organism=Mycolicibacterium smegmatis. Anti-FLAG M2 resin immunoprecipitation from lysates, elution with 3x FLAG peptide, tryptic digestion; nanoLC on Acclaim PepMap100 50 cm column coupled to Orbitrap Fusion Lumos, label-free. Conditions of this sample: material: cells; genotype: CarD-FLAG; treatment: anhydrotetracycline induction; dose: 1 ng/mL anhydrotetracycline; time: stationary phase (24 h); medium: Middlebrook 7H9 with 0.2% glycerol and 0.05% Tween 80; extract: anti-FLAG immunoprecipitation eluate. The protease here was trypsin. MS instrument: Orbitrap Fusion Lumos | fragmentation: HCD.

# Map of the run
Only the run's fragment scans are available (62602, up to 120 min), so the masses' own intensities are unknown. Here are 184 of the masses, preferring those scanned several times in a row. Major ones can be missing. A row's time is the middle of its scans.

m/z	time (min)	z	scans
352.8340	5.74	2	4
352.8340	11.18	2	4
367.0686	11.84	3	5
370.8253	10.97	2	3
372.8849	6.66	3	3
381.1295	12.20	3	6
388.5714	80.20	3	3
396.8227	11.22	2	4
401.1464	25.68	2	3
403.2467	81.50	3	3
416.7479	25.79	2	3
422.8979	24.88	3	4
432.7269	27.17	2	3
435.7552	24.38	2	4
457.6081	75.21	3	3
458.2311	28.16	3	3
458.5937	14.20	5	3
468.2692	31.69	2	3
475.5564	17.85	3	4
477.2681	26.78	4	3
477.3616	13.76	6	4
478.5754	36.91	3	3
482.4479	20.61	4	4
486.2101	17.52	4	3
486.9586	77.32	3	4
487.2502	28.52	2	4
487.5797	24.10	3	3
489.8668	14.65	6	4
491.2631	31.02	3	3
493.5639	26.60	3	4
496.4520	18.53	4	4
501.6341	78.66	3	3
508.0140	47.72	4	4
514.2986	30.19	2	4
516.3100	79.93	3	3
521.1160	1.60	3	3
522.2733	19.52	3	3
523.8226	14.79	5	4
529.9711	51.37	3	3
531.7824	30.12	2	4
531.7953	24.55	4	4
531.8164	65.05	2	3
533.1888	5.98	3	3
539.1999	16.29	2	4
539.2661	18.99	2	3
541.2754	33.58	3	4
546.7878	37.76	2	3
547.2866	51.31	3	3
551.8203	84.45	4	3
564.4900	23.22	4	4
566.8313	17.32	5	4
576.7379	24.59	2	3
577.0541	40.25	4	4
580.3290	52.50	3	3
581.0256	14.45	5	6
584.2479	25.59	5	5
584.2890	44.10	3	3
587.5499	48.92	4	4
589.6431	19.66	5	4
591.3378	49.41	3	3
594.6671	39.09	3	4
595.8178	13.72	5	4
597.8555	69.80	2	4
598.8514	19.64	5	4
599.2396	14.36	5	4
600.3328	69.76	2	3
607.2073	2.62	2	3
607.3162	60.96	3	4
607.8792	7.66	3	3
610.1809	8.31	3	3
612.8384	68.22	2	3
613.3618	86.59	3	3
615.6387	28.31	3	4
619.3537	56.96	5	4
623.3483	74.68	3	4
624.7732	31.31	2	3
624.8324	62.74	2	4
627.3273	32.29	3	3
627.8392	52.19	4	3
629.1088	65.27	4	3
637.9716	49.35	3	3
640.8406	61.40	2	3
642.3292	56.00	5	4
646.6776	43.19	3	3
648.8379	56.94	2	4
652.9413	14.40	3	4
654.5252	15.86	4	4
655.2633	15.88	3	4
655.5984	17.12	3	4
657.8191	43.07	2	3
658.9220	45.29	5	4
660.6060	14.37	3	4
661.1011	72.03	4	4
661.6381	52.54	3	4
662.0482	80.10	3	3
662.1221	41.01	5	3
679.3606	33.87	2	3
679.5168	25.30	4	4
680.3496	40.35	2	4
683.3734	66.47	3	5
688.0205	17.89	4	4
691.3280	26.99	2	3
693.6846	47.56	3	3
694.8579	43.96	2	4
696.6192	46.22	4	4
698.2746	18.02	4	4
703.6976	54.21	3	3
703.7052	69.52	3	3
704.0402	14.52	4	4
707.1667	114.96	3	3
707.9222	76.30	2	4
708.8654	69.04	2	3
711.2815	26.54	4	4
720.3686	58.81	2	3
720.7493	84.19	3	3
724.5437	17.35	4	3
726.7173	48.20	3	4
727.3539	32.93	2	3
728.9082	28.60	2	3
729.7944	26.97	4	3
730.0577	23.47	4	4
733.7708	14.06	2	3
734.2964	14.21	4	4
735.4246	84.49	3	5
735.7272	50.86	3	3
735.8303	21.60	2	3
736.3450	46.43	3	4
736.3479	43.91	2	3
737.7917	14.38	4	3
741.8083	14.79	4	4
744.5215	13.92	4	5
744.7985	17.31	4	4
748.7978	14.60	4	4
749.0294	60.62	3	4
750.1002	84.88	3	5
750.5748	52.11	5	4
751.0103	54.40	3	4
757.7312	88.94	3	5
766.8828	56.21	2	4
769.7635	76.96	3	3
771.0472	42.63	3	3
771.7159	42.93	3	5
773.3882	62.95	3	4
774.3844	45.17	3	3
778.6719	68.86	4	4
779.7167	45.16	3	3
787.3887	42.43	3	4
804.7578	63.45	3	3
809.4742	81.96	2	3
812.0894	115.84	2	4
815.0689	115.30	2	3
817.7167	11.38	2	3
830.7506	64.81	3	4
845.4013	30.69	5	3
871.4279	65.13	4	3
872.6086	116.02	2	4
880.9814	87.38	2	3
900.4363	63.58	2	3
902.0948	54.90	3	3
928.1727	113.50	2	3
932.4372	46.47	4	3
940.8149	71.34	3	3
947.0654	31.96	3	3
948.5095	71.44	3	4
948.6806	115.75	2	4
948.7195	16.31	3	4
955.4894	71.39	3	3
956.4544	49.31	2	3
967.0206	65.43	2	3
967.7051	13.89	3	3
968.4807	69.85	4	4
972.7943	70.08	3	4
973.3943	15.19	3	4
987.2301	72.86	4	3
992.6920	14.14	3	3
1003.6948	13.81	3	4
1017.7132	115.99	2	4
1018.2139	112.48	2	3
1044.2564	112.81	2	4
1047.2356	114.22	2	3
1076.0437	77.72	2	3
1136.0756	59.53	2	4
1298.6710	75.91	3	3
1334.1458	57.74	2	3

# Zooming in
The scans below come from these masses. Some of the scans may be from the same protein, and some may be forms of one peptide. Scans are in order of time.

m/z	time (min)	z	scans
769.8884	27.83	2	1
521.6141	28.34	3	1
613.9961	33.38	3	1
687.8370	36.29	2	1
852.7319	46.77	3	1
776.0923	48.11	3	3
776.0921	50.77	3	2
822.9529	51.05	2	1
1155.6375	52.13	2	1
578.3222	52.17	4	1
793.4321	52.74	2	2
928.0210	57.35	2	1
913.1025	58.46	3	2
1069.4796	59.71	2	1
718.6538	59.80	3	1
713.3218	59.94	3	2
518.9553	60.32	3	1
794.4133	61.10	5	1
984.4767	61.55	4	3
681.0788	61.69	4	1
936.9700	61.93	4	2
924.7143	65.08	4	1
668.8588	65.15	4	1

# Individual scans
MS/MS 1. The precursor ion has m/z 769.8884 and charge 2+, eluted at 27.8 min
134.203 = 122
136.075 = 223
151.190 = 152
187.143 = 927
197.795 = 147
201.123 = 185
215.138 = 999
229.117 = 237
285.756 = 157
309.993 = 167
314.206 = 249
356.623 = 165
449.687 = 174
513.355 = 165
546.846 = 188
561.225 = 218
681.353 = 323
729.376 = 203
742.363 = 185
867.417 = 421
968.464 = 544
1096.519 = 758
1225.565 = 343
Call: TLVEGATGEYQAATK
Reliability: secure
Also possible: none
Protein: DNA-directed RNA polymerase subunit beta' (rpoC, A0QS66)
Fragment matches: 681.353 y6; 867.417 y8; 968.464 y9; 1096.519 y11; 1225.565 y12; 215.138 b2; 314.206 b3; 729.376 b8; 187.143 a2; 201.123 int(VE-CO); 229.117 int(VE); 136.075 immonium Y

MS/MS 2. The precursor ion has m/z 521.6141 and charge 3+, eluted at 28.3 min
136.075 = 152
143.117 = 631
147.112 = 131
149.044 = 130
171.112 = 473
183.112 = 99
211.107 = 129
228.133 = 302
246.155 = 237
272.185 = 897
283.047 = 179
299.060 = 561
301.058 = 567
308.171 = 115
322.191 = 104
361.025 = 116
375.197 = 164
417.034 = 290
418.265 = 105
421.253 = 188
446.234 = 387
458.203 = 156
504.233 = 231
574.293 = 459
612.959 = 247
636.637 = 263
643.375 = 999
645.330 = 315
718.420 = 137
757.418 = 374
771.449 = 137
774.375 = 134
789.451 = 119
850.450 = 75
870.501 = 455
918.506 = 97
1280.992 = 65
Call: AVHLPLSAEAQAEAR
Reliability: secure
Also possible: none
Protein: DNA-directed RNA polymerase subunit beta' (rpoC, A0QS66)
Fragment matches: 246.155 y2; 375.197 y3; 446.234 y4; 574.293 y5; 645.330 y6; 774.375 y7; 171.112 b2; 308.171 b3; 421.253 b4; 718.420 b7; 789.451 b8; 918.506 b9; 771.449 b8-H2O; 143.117 a2

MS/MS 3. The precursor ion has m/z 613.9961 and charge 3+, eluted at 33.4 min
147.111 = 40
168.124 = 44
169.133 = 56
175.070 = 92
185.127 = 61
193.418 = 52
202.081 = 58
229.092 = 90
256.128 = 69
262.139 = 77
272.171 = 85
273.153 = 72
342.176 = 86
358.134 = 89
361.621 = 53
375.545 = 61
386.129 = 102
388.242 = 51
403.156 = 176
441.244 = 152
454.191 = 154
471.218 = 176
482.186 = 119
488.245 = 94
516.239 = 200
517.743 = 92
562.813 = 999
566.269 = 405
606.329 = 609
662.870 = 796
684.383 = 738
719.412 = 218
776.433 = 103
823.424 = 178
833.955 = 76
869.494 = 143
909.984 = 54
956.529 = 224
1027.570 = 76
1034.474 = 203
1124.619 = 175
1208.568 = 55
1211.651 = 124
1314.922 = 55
Call: SSNNILSPASGKPLAMPR
Reliability: secure
Also possible: none
Protein: DNA-directed RNA polymerase subunit beta' (rpoC, A0QS66)
Fragment matches: 272.171 y2; 684.383 y6; 869.494 y8; 956.529 y9; 1027.570 y10; 1124.619 y11; 562.813 y11²⁺; 1211.651 y12; 606.329 y12²⁺; 662.870 y13²⁺; 719.412 y14²⁺; 776.433 y15²⁺; 175.070 b2; 403.156 b4; 516.239 b5; 386.129 b4-NH3; 488.245 a5; 185.127 int(LA); 202.081 int(SN); 229.092 int(NN); 256.128 int(SPA); 273.153 int(SGK); 342.176 int(NNI); 441.244 int(PASGK)

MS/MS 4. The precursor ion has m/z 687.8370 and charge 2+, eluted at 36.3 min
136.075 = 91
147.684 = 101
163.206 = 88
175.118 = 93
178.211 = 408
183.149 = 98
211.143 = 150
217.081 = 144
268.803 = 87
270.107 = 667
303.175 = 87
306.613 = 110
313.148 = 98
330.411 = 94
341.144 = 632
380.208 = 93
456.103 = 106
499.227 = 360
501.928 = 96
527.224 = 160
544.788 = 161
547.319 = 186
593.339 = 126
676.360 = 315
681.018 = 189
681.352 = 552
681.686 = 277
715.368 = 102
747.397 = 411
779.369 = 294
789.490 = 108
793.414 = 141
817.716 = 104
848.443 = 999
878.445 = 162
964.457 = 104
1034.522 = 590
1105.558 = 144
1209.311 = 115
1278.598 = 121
Call: PGDAWTAETTLGR
Reliability: secure
Also possible: none
Protein: DNA-directed RNA polymerase subunit beta' (rpoC, A0QS66)
Fragment matches: 175.118 y1; 547.319 y5; 676.360 y6; 747.397 y7; 848.443 y8; 1034.522 y9; 1105.558 y10; 270.107 b3; 341.144 b4; 527.224 b5; 313.148 a4; 499.227 a5

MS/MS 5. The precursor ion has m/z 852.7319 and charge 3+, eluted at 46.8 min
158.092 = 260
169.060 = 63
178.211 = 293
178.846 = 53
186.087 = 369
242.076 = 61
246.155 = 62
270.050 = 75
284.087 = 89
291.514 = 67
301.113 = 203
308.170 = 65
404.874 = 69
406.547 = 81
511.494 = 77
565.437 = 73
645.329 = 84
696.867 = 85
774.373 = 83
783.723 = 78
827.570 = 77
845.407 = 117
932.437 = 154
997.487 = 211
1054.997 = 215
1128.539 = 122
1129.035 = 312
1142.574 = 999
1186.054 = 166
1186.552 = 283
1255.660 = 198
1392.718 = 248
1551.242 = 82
Against scan 2, this peptide measures about 993.35 Da heavier. The peaks in common include that scan's y2, y6 and y7.
Call: NADFDGDQMAVHLPLSAEAQAEAR
Reliability: secure
Also possible: none
Protein: DNA-directed RNA polymerase subunit beta' (rpoC, A0QS66)
Fragment matches: 246.155 y2; 645.329 y6; 774.373 y7; 845.407 y8; 932.437 y9; 1142.574 y11; 1255.660 y12; 1392.718 y13; 696.867 y13²⁺; 997.487 y19²⁺; 1054.997 y20²⁺; 1128.539 y21²⁺; 1186.054 y22²⁺; 186.087 b2; 301.113 b3; 169.060 b2-NH3; 284.087 b3-NH3; 158.092 a2; 308.170 int(AVH); 1129.035 y21²⁺ iso1; 1186.552 y22²⁺ iso1

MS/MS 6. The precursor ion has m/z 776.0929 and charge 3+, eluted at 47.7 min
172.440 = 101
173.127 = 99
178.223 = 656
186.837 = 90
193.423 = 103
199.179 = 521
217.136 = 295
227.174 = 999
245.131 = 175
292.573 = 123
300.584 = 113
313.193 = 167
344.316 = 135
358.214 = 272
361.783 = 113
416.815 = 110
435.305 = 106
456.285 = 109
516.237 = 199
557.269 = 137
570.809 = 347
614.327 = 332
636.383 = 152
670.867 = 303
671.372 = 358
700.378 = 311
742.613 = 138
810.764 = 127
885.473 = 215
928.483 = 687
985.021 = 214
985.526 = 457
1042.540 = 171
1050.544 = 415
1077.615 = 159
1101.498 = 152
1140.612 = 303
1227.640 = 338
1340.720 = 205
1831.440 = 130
Call: ILMLSSNNILSPASGKPLAM[Oxidation]PR
Reliability: probable
Also possible: none
Protein: DNA-directed RNA polymerase subunit beta' (rpoC, A0QS66)
Fragment matches: 700.378 y6; 1140.612 y11; 570.809 y11²⁺; 1227.640 y12; 614.327 y12²⁺; 1340.720 y13; 670.867 y13²⁺; 928.483 y18²⁺; 985.021 y19²⁺; 1050.544 y20²⁺; 227.174 b2; 358.214 b3; 636.383 y6-CH4SO; 199.179 a2; 217.136 int(LM-CO); 245.131 int(LM); 671.372 y13²⁺ iso1; 985.526 y19²⁺ iso1

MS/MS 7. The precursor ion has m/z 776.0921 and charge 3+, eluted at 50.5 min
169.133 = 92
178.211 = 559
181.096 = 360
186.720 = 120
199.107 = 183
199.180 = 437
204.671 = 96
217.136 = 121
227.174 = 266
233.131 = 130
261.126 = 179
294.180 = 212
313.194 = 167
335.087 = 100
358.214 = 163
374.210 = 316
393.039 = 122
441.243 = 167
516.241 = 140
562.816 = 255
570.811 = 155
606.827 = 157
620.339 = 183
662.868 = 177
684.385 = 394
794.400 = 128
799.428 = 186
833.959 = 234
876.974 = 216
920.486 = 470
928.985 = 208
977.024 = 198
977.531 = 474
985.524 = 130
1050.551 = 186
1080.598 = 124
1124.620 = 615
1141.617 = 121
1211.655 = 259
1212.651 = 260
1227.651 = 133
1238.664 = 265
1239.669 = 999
Relative to scan 3, the neutral mass is about 486.29 Da heavier. Shared peaks include scan 3's y6, y11, y11²⁺, y12 and y13²⁺.
Call: ILM[Oxidation]LSSNNILSPASGKPLAMPR
Reliability: probable
Also possible: none
Protein: DNA-directed RNA polymerase subunit beta' (rpoC, A0QS66)
Fragment matches: 684.385 y6; 1124.620 y11; 562.816 y11²⁺; 1211.655 y12; 662.868 y13²⁺; 876.974 y17²⁺; 920.486 y18²⁺; 977.024 y19²⁺; 1050.551 y20²⁺; 227.174 b2; 374.210 b3; 199.180 a2; 441.243 int(PASGK); 1212.651 y12 iso1

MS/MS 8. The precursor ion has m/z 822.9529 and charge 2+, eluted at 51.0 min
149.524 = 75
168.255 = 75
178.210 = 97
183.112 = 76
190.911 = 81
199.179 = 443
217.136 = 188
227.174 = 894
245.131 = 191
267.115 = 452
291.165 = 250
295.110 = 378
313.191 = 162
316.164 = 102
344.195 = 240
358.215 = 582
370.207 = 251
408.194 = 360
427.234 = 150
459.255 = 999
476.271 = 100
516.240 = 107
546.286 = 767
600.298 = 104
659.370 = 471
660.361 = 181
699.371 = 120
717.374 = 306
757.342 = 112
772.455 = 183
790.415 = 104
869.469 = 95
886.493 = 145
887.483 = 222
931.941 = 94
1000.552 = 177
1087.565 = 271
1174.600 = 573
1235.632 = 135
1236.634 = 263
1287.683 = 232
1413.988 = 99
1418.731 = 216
Compared with scan 6, this peptide measures about 681.37 Da lighter. The peaks in common include that scan's b2 and b3. Shifted by that mass: that scan's y11 to 459.255 (y5 here), y12 to 546.286 (y6 here), y13 to 659.370 (y7 here).
Call: ILMLSSNNILSPASGK
Reliability: secure
Also possible: none
Protein: DNA-directed RNA polymerase subunit beta' (rpoC, A0QS66)
Fragment matches: 291.165 y3; 459.255 y5; 546.286 y6; 659.370 y7; 772.455 y8; 886.493 y9; 1087.565 y11; 1174.600 y12; 1287.683 y13; 1418.731 y14; 227.174 b2; 358.215 b3; 344.195 y4-H2O; 869.469 y9-NH3; 199.179 a2; 217.136 int(LM-CO); 245.131 int(LM)

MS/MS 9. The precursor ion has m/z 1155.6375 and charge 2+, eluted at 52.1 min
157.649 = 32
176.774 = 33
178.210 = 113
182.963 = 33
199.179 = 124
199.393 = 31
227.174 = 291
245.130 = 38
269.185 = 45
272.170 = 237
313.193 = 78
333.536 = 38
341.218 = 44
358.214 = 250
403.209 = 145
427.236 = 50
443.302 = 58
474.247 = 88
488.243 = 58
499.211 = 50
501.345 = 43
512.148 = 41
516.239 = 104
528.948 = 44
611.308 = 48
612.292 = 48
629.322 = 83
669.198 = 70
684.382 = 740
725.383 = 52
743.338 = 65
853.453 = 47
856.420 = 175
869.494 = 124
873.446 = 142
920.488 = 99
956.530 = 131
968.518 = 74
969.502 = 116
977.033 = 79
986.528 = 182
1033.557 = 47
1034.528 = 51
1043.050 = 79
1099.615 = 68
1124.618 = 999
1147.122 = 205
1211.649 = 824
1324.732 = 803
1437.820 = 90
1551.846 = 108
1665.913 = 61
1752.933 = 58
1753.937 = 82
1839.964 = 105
Against scan 7, this peptide measures about 15.99 Da lighter. Recurring here: scan 7's b2, y6, y11, y12, y18²⁺ and y19²⁺. Moved by the same mass: scan 7's b3 to 358.214.
Call: ILMLSSNNILSPASGKPLAMPR
Reliability: secure
Also possible: none
Protein: DNA-directed RNA polymerase subunit beta' (rpoC, A0QS66)
Fragment matches: 272.170 y2; 403.209 y3; 474.247 y4; 684.382 y6; 869.494 y8; 956.530 y9; 1124.618 y11; 1211.649 y12; 1324.732 y13; 1437.820 y14; 1551.846 y15; 1665.913 y16; 1752.933 y17; 1839.964 y18; 920.488 y18²⁺; 977.033 y19²⁺; 227.174 b2; 358.214 b3; 873.446 b8; 986.528 b9; 1099.615 b10; 856.420 b8-NH3; 968.518 b9-H2O; 969.502 b9-NH3; 199.179 a2; 1147.122 prec-NH3²⁺; 245.130 int(LM); 341.218 int(NIL); 1753.937 y17 iso1

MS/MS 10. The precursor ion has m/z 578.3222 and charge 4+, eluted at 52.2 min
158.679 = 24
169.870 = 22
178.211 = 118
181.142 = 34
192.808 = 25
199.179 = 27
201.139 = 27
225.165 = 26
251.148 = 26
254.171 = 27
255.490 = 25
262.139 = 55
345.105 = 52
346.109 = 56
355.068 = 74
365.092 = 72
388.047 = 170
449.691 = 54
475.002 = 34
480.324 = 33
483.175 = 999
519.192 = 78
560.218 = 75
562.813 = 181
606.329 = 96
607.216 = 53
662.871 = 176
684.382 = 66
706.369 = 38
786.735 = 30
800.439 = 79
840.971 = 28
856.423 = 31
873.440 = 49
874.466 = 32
Against scan 7, this peptide measures about 15.99 Da lighter. Shared peaks include that scan's y6, y11²⁺ and y13²⁺.
Call: ILMLSSNNILSPASGKPLAMPR
Reliability: uncertain
Also possible: none
Protein: DNA-directed RNA polymerase subunit beta' (rpoC, A0QS66), if the peptide is right
Fragment matches: 684.382 y6; 562.813 y11²⁺; 606.329 y12²⁺; 662.871 y13²⁺; 873.440 b8; 856.423 b8-NH3; 199.179 a2

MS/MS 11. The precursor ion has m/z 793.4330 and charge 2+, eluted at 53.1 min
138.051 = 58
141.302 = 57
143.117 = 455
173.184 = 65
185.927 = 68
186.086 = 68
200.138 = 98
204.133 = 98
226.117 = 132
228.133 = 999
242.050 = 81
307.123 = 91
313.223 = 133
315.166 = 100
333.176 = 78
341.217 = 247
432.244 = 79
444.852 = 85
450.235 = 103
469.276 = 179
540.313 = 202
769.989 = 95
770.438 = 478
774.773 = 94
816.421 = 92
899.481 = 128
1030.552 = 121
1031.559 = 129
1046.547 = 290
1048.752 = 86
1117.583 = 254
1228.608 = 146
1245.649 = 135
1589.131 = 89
Call: [Carbamidomethyl]-LGIQAFEPQLVEGK
Reliability: favoured
Also possible: none
Protein: DNA-directed RNA polymerase subunit beta' (rpoC, A0QS66), if the peptide is right
Fragment matches: 204.133 y2; 333.176 y3; 432.244 y4; 770.438 y7; 899.481 y8; 1046.547 y9; 1117.583 y10; 1245.649 y11; 228.133 b2; 341.217 b3; 469.276 b4; 540.313 b5; 816.421 b7; 315.166 y3-H2O; 1228.608 y11-NH3; 143.117 a1; 200.138 a2; 313.223 a3; 226.117 int(PQ)

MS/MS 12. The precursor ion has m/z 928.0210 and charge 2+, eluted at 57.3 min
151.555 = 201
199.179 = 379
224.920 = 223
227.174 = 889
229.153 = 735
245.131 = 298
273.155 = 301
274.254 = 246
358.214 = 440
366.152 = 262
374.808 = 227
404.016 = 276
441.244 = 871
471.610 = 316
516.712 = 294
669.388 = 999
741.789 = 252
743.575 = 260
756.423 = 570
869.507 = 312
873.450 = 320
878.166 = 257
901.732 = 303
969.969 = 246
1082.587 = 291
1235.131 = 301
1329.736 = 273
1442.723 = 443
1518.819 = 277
Against scan 8, the neutral mass is about 210.14 Da heavier. Recurring here: that scan's b2 and b3. Shifted by that mass: that scan's y5 to 669.388 (y7 here), y6 to 756.423 (y8 here), y7 to 869.507 (y9 here).
Call: ILMLSSNNILSPASGKPL
Reliability: probable
Also possible: none
Protein: DNA-directed RNA polymerase subunit beta' (rpoC, A0QS66)
Fragment matches: 229.153 y2; 669.388 y7; 756.423 y8; 869.507 y9; 227.174 b2; 358.214 b3; 873.450 b8; 1082.587 b10-NH3; 199.179 a2; 245.131 int(LM); 273.155 int(SGK); 441.244 int(PASGK)

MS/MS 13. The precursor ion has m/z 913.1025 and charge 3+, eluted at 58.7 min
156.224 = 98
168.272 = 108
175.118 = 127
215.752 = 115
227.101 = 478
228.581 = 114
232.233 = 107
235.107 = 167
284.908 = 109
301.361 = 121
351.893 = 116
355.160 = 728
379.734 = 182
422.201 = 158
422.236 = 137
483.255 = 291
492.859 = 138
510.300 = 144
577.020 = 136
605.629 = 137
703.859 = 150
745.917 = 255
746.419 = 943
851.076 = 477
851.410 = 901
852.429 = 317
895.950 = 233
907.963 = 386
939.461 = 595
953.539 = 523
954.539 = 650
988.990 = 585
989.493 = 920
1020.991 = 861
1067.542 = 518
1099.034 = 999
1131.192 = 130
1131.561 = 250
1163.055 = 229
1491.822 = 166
Call: DAPEQGVYSSPAEAIM[Oxidation]AMDRGALSVR
Reliability: uncertain
Also possible: DAPEQGVYSSPAEAIMAM[Oxidation]DRGALSVR, outside chance
Protein: DNA-directed RNA polymerase subunit beta' (rpoC, A0QS66)
Fragment matches under the best match: 175.118 y1; 379.734 y7²⁺; 703.859 y13²⁺; 852.429 y16²⁺; 895.950 y17²⁺; 939.461 y18²⁺; 1020.991 y19²⁺; 1099.034 y21²⁺; 1163.055 y22²⁺; 851.076 y24³⁺; 988.990 y19-CH4SO²⁺; 355.160 int(PEQ); 851.410 y24³⁺ iso1; 989.493 y19-CH4SO²⁺ iso1

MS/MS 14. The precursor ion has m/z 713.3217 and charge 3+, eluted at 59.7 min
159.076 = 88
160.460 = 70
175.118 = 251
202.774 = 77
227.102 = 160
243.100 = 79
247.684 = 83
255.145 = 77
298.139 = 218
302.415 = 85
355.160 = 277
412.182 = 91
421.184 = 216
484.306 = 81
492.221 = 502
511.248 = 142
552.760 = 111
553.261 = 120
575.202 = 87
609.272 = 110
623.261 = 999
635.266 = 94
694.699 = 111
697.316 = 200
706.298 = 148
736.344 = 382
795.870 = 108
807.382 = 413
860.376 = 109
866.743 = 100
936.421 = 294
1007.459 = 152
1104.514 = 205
Call: DAPEQGVYSSPAEAIMAMDR
Reliability: secure
Also possible: none
Protein: DNA-directed RNA polymerase subunit beta' (rpoC, A0QS66)
Fragment matches: 175.118 y1; 421.184 y3; 492.221 y4; 623.261 y5; 736.344 y6; 807.382 y7; 936.421 y8; 1007.459 y9; 1104.514 y10; 552.760 y10²⁺; 697.316 b7; 860.376 b8; 159.076 a2; 227.102 int(PE); 298.139 int(APE); 355.160 int(PEQ); 412.182 int(PEQG); 511.248 int(PEQGV); 553.261 y10²⁺ iso1

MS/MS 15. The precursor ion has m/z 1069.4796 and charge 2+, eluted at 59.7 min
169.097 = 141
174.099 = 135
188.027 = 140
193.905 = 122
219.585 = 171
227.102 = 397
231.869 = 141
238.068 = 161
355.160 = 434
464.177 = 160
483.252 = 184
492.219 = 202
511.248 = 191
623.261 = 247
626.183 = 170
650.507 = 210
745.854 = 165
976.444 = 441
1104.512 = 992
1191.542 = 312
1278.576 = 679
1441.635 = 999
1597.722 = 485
Same neutral mass as scan 14, at another charge and at about the same time. Recurring here: scan 14's y4, y5 and y10.
Call: DAPEQGVYSSPAEAIMAMDR
Reliability: probable
Also possible: none
Protein: DNA-directed RNA polymerase subunit beta' (rpoC, A0QS66)
Fragment matches: 492.219 y4; 623.261 y5; 1104.512 y10; 1191.542 y11; 1278.576 y12; 1441.635 y13; 1597.722 y15; 976.444 y18²⁺; 169.097 int(AP); 227.102 int(PE); 355.160 int(PEQ); 511.248 int(PEQGV)

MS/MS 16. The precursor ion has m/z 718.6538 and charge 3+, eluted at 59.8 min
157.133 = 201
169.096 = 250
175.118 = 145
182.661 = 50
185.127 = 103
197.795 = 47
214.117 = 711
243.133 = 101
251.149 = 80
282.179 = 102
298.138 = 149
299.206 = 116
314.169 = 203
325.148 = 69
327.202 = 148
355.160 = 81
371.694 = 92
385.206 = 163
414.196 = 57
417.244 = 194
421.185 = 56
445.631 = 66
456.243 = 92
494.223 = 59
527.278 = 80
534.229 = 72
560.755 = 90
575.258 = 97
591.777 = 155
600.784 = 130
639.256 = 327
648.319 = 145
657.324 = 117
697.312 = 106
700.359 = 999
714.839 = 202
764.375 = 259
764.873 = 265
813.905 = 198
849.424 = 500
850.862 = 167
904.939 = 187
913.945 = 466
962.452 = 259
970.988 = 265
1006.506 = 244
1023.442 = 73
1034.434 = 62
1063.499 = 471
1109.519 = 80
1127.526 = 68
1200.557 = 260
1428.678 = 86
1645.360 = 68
Compared with scan 14, the neutral mass is about 16.00 Da heavier. Recurring here: scan 14's b7, y1 and y3. Shifted by that mass, divided by the ion's charge: that scan's y5 to 639.256, y9 to 1023.442, y10²⁺ to 560.755.
Call: DAPEQGVYSSPAEAIM[Oxidation]AMDR
Reliability: probable
Also possible: none
Protein: DNA-directed RNA polymerase subunit beta' (rpoC, A0QS66)
Fragment matches: 175.118 y1; 421.185 y3; 639.256 y5; 1023.442 y9; 560.755 y10²⁺; 697.312 b7; 1034.434 b10; 575.258 y5-CH4SO
Further peaks fit a co-eluting peptide: AAALEAVVDLHTFDPADLER, charge 3, m/z 718.37; its peaks: 214.117 b3; 327.202 b4; 417.244 y3; 456.243 b5; 527.278 b6; 700.359 y6; 962.452 y8; 1063.499 y9; 1200.557 y10

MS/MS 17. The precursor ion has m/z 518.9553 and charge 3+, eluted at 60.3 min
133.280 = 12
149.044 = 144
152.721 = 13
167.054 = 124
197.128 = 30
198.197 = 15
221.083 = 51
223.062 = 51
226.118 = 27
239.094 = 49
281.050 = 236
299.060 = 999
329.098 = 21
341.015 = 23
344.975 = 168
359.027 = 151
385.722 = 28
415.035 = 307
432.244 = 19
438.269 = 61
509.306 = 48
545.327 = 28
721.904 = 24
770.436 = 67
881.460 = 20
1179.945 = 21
Call: [Delta:H(2)C(2)]-LGIQAFEPQLVEGK
Reliability: uncertain
Also possible: none
Protein: DNA-directed RNA polymerase subunit beta' (rpoC, A0QS66), if the peptide is right
Fragment matches: 432.244 y4; 545.327 y5; 770.436 y7; 385.722 y7²⁺; 197.128 b2; 438.269 b4; 509.306 b5

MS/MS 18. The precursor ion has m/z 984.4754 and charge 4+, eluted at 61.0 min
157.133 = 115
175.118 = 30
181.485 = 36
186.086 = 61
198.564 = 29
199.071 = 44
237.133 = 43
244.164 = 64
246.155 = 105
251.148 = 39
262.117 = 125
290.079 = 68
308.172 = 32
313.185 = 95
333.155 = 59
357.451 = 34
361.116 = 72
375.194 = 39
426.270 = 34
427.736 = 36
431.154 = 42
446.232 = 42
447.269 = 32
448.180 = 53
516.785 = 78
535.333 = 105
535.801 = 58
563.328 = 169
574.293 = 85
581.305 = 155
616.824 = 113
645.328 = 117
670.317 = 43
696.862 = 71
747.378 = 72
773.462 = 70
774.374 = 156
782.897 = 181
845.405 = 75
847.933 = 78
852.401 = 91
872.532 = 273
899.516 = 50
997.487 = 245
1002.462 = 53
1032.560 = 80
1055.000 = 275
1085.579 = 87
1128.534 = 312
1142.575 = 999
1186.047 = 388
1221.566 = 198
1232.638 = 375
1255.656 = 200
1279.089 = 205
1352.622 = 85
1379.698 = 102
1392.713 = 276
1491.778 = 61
Against scan 5, this peptide measures about 1378.70 Da heavier. The peaks in common include that scan's y11, y12, y13, y13²⁺, y19²⁺, y20²⁺, y21²⁺ and y22²⁺.
Call: AIQLHPLVC[Carbamidomethyl]EAFNADFDGDQMAVHLPLSAEAQAEAR
Reliability: secure
Also possible: none
Protein: DNA-directed RNA polymerase subunit beta' (rpoC, A0QS66)
Fragment matches: 175.118 y1; 246.155 y2; 375.194 y3; 446.232 y4; 574.293 y5; 645.328 y6; 774.374 y7; 845.405 y8; 1142.575 y11; 1255.656 y12; 1392.713 y13; 696.862 y13²⁺; 1491.778 y14; 997.487 y19²⁺; 1055.000 y20²⁺; 1128.534 y21²⁺; 1186.047 y22²⁺; 1221.566 y23²⁺; 313.185 b3; 426.270 b4; 563.328 b5; 773.462 b7; 872.532 b8; 1032.560 b9; 516.785 b9²⁺; 581.305 b10²⁺; 1232.638 b11; 616.824 b11²⁺; 1379.698 b12; 747.378 b13²⁺; 782.897 b14²⁺; 157.133 a2; 535.333 a5; 186.086 int(NA); 237.133 int(VH); 251.148 int(LH); 262.117 int(FN); 290.079 int(C[Carbamidomethyl]E); 308.172 int(AVH); 333.155 int(AFN); 361.116 int(C[Carbamidomethyl]EA); 447.269 int(HPLV); 448.180 int(FNAD); 670.317 int(PLVC[Carbamidomethyl]EA)

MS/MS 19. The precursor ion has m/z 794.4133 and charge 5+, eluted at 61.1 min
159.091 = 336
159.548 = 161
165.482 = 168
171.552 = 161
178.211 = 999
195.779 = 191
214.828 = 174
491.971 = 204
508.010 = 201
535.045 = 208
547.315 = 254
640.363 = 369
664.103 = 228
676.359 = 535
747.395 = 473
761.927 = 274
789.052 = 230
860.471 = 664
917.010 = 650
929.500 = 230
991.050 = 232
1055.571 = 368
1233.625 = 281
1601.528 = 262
Against scan 4, the neutral mass is about 2593.37 Da heavier. The peaks in common include scan 4's y5, y6 and y7.
Call: VRLTELRPPTDLEAQLFENGWKPGDAWTAETTLGR
Reliability: uncertain
Also possible: none
Protein: DNA-directed RNA polymerase subunit beta' (rpoC, A0QS66), if the peptide is right
Fragment matches: 547.315 y5; 676.359 y6; 747.395 y7; 860.471 b15²⁺; 917.010 b16²⁺; 1233.625 b21²⁺; 159.091 immonium W

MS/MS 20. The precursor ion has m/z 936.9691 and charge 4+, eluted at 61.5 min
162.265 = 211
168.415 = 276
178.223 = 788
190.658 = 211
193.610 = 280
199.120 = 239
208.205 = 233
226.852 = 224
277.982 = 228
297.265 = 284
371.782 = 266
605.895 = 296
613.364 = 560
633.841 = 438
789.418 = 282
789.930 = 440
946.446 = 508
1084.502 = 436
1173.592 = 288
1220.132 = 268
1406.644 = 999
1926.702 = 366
Call: LTELRPPTDLEAQLFENGWKPGDAW[Dioxidation]TAETTLGR
Reliability: outside chance
Also possible: none
Protein: DNA-directed RNA polymerase subunit beta' (rpoC, A0QS66), if the peptide is right
Fragment matches: 1406.644 y13; 946.446 y17²⁺; 1084.502 y19²⁺; 613.364 b5

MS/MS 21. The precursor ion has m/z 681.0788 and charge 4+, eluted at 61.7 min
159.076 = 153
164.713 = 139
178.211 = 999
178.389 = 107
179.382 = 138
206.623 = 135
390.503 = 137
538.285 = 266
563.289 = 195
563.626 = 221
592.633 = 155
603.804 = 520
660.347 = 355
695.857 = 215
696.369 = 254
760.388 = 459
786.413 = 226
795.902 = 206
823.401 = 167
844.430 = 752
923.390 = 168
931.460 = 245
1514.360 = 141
Call: DAPEQGVYSSPAEAIMAMDRGALSVR
Reliability: probable
Also possible: none
Protein: DNA-directed RNA polymerase subunit beta' (rpoC, A0QS66)
Fragment matches: 538.285 y10²⁺; 603.804 y11²⁺; 660.347 y12²⁺; 760.388 y14²⁺; 795.902 y15²⁺; 844.430 y16²⁺; 563.289 y16³⁺; 931.460 y18²⁺; 159.076 a2; 563.626 y16³⁺ iso1

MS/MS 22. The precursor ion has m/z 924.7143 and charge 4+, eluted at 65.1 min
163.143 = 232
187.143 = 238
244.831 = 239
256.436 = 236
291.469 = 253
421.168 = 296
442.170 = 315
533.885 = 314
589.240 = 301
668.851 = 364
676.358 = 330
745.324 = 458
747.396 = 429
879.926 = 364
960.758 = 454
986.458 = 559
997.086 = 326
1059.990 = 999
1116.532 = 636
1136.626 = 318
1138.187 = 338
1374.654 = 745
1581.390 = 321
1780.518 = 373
Call: LTELRPPTDLEAQLFEN[Ammonia-loss]GWKPGDAWTAETTLGR
Reliability: outside chance
Also possible: none
Protein: DNA-directed RNA polymerase subunit beta' (rpoC, A0QS66), if the peptide is right
Fragment matches: 676.358 y6; 747.396 y7; 1374.654 y13; 986.458 y18²⁺; 1059.990 y19²⁺; 1116.532 y20²⁺; 1136.626 b10; 668.851 b12²⁺; 187.143 a2

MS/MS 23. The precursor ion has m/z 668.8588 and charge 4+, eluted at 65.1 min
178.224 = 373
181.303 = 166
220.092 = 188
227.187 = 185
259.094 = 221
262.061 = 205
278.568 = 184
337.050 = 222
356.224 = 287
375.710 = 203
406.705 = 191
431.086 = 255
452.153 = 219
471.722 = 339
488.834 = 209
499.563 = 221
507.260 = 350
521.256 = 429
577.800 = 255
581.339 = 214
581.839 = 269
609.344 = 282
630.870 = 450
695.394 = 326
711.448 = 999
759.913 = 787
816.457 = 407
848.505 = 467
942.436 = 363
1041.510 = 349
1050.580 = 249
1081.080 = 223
Call: QRPQVW[Dioxidation]DVLEEVIAEHPVLLNR
Reliability: uncertain
Also possible: none
Protein: DNA-directed RNA polymerase subunit beta' (rpoC, A0QS66), if the peptide is right
Fragment matches: 711.448 y6; 356.224 y6²⁺; 848.505 y7; 581.339 y10²⁺; 630.870 y11²⁺; 695.394 y12²⁺; 759.913 y13²⁺; 816.457 y14²⁺; 609.344 b5; 942.436 b7; 471.722 b7²⁺; 1041.510 b8; 521.256 b8²⁺; 577.800 b9²⁺; 259.094 int(EE); 581.839 y10²⁺ iso1

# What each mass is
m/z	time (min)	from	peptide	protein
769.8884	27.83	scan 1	TLVEGATGEYQAATK	rpoC
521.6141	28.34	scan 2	AVHLPLSAEAQAEAR	rpoC
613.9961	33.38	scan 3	SSNNILSPASGKPLAMPR	rpoC
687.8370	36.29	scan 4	PGDAWTAETTLGR	rpoC
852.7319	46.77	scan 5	NADFDGDQMAVHLPLSAEAQAEAR	rpoC
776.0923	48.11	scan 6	ILMLSSNNILSPASGKPLAM[Oxidation]PR	rpoC
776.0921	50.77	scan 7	ILM[Oxidation]LSSNNILSPASGKPLAMPR	rpoC
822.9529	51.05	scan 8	ILMLSSNNILSPASGK	rpoC
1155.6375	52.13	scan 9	ILMLSSNNILSPASGKPLAMPR	rpoC
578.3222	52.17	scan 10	ILMLSSNNILSPASGKPLAMPR (uncertain)	rpoC, if the peptide is right
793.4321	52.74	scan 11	[Carbamidomethyl]-LGIQAFEPQLVEGK (uncertain)	rpoC, if the peptide is right
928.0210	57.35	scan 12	ILMLSSNNILSPASGKPL	rpoC
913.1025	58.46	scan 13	DAPEQGVYSSPAEAIM[Oxidation]AMDRGALSVR (site uncertain)	rpoC
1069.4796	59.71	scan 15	DAPEQGVYSSPAEAIMAMDR	rpoC
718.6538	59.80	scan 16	DAPEQGVYSSPAEAIM[Oxidation]AMDR	rpoC
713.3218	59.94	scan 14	DAPEQGVYSSPAEAIMAMDR	rpoC
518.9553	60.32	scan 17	[Delta:H(2)C(2)]-LGIQAFEPQLVEGK (only a guess)	rpoC, if the peptide is right
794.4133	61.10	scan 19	VRLTELRPPTDLEAQLFENGWKPGDAWTAETTLGR (uncertain)	rpoC, if the peptide is right
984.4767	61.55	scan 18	AIQLHPLVC[Carbamidomethyl]EAFNADFDGDQMAVHLPLSAEAQAEAR	rpoC
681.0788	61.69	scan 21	DAPEQGVYSSPAEAIMAMDRGALSVR	rpoC
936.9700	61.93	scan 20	LTELRPPTDLEAQLFENGWKPGDAW[Dioxidation]TAETTLGR (only a guess)	rpoC, if the peptide is right
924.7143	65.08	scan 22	LTELRPPTDLEAQLFEN[Ammonia-loss]GWKPGDAWTAETTLGR (only a guess)	rpoC, if the peptide is right
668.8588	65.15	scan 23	QRPQVW[Dioxidation]DVLEEVIAEHPVLLNR (only a guess)	rpoC, if the peptide is right

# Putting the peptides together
- Scans 1, 2, 3, 4, 5, 6, 7, 8, 9, 12, 13, 14, 15, 16, 18 and 21: 11 peptides of DNA-directed RNA polymerase subunit beta' (rpoC, A0QS66). These scans cover residues 521-578, 590-630 and 657-669 of its 1317 residues. Scans 10, 11, 17, 19, 20, 22 and 23 may belong here too.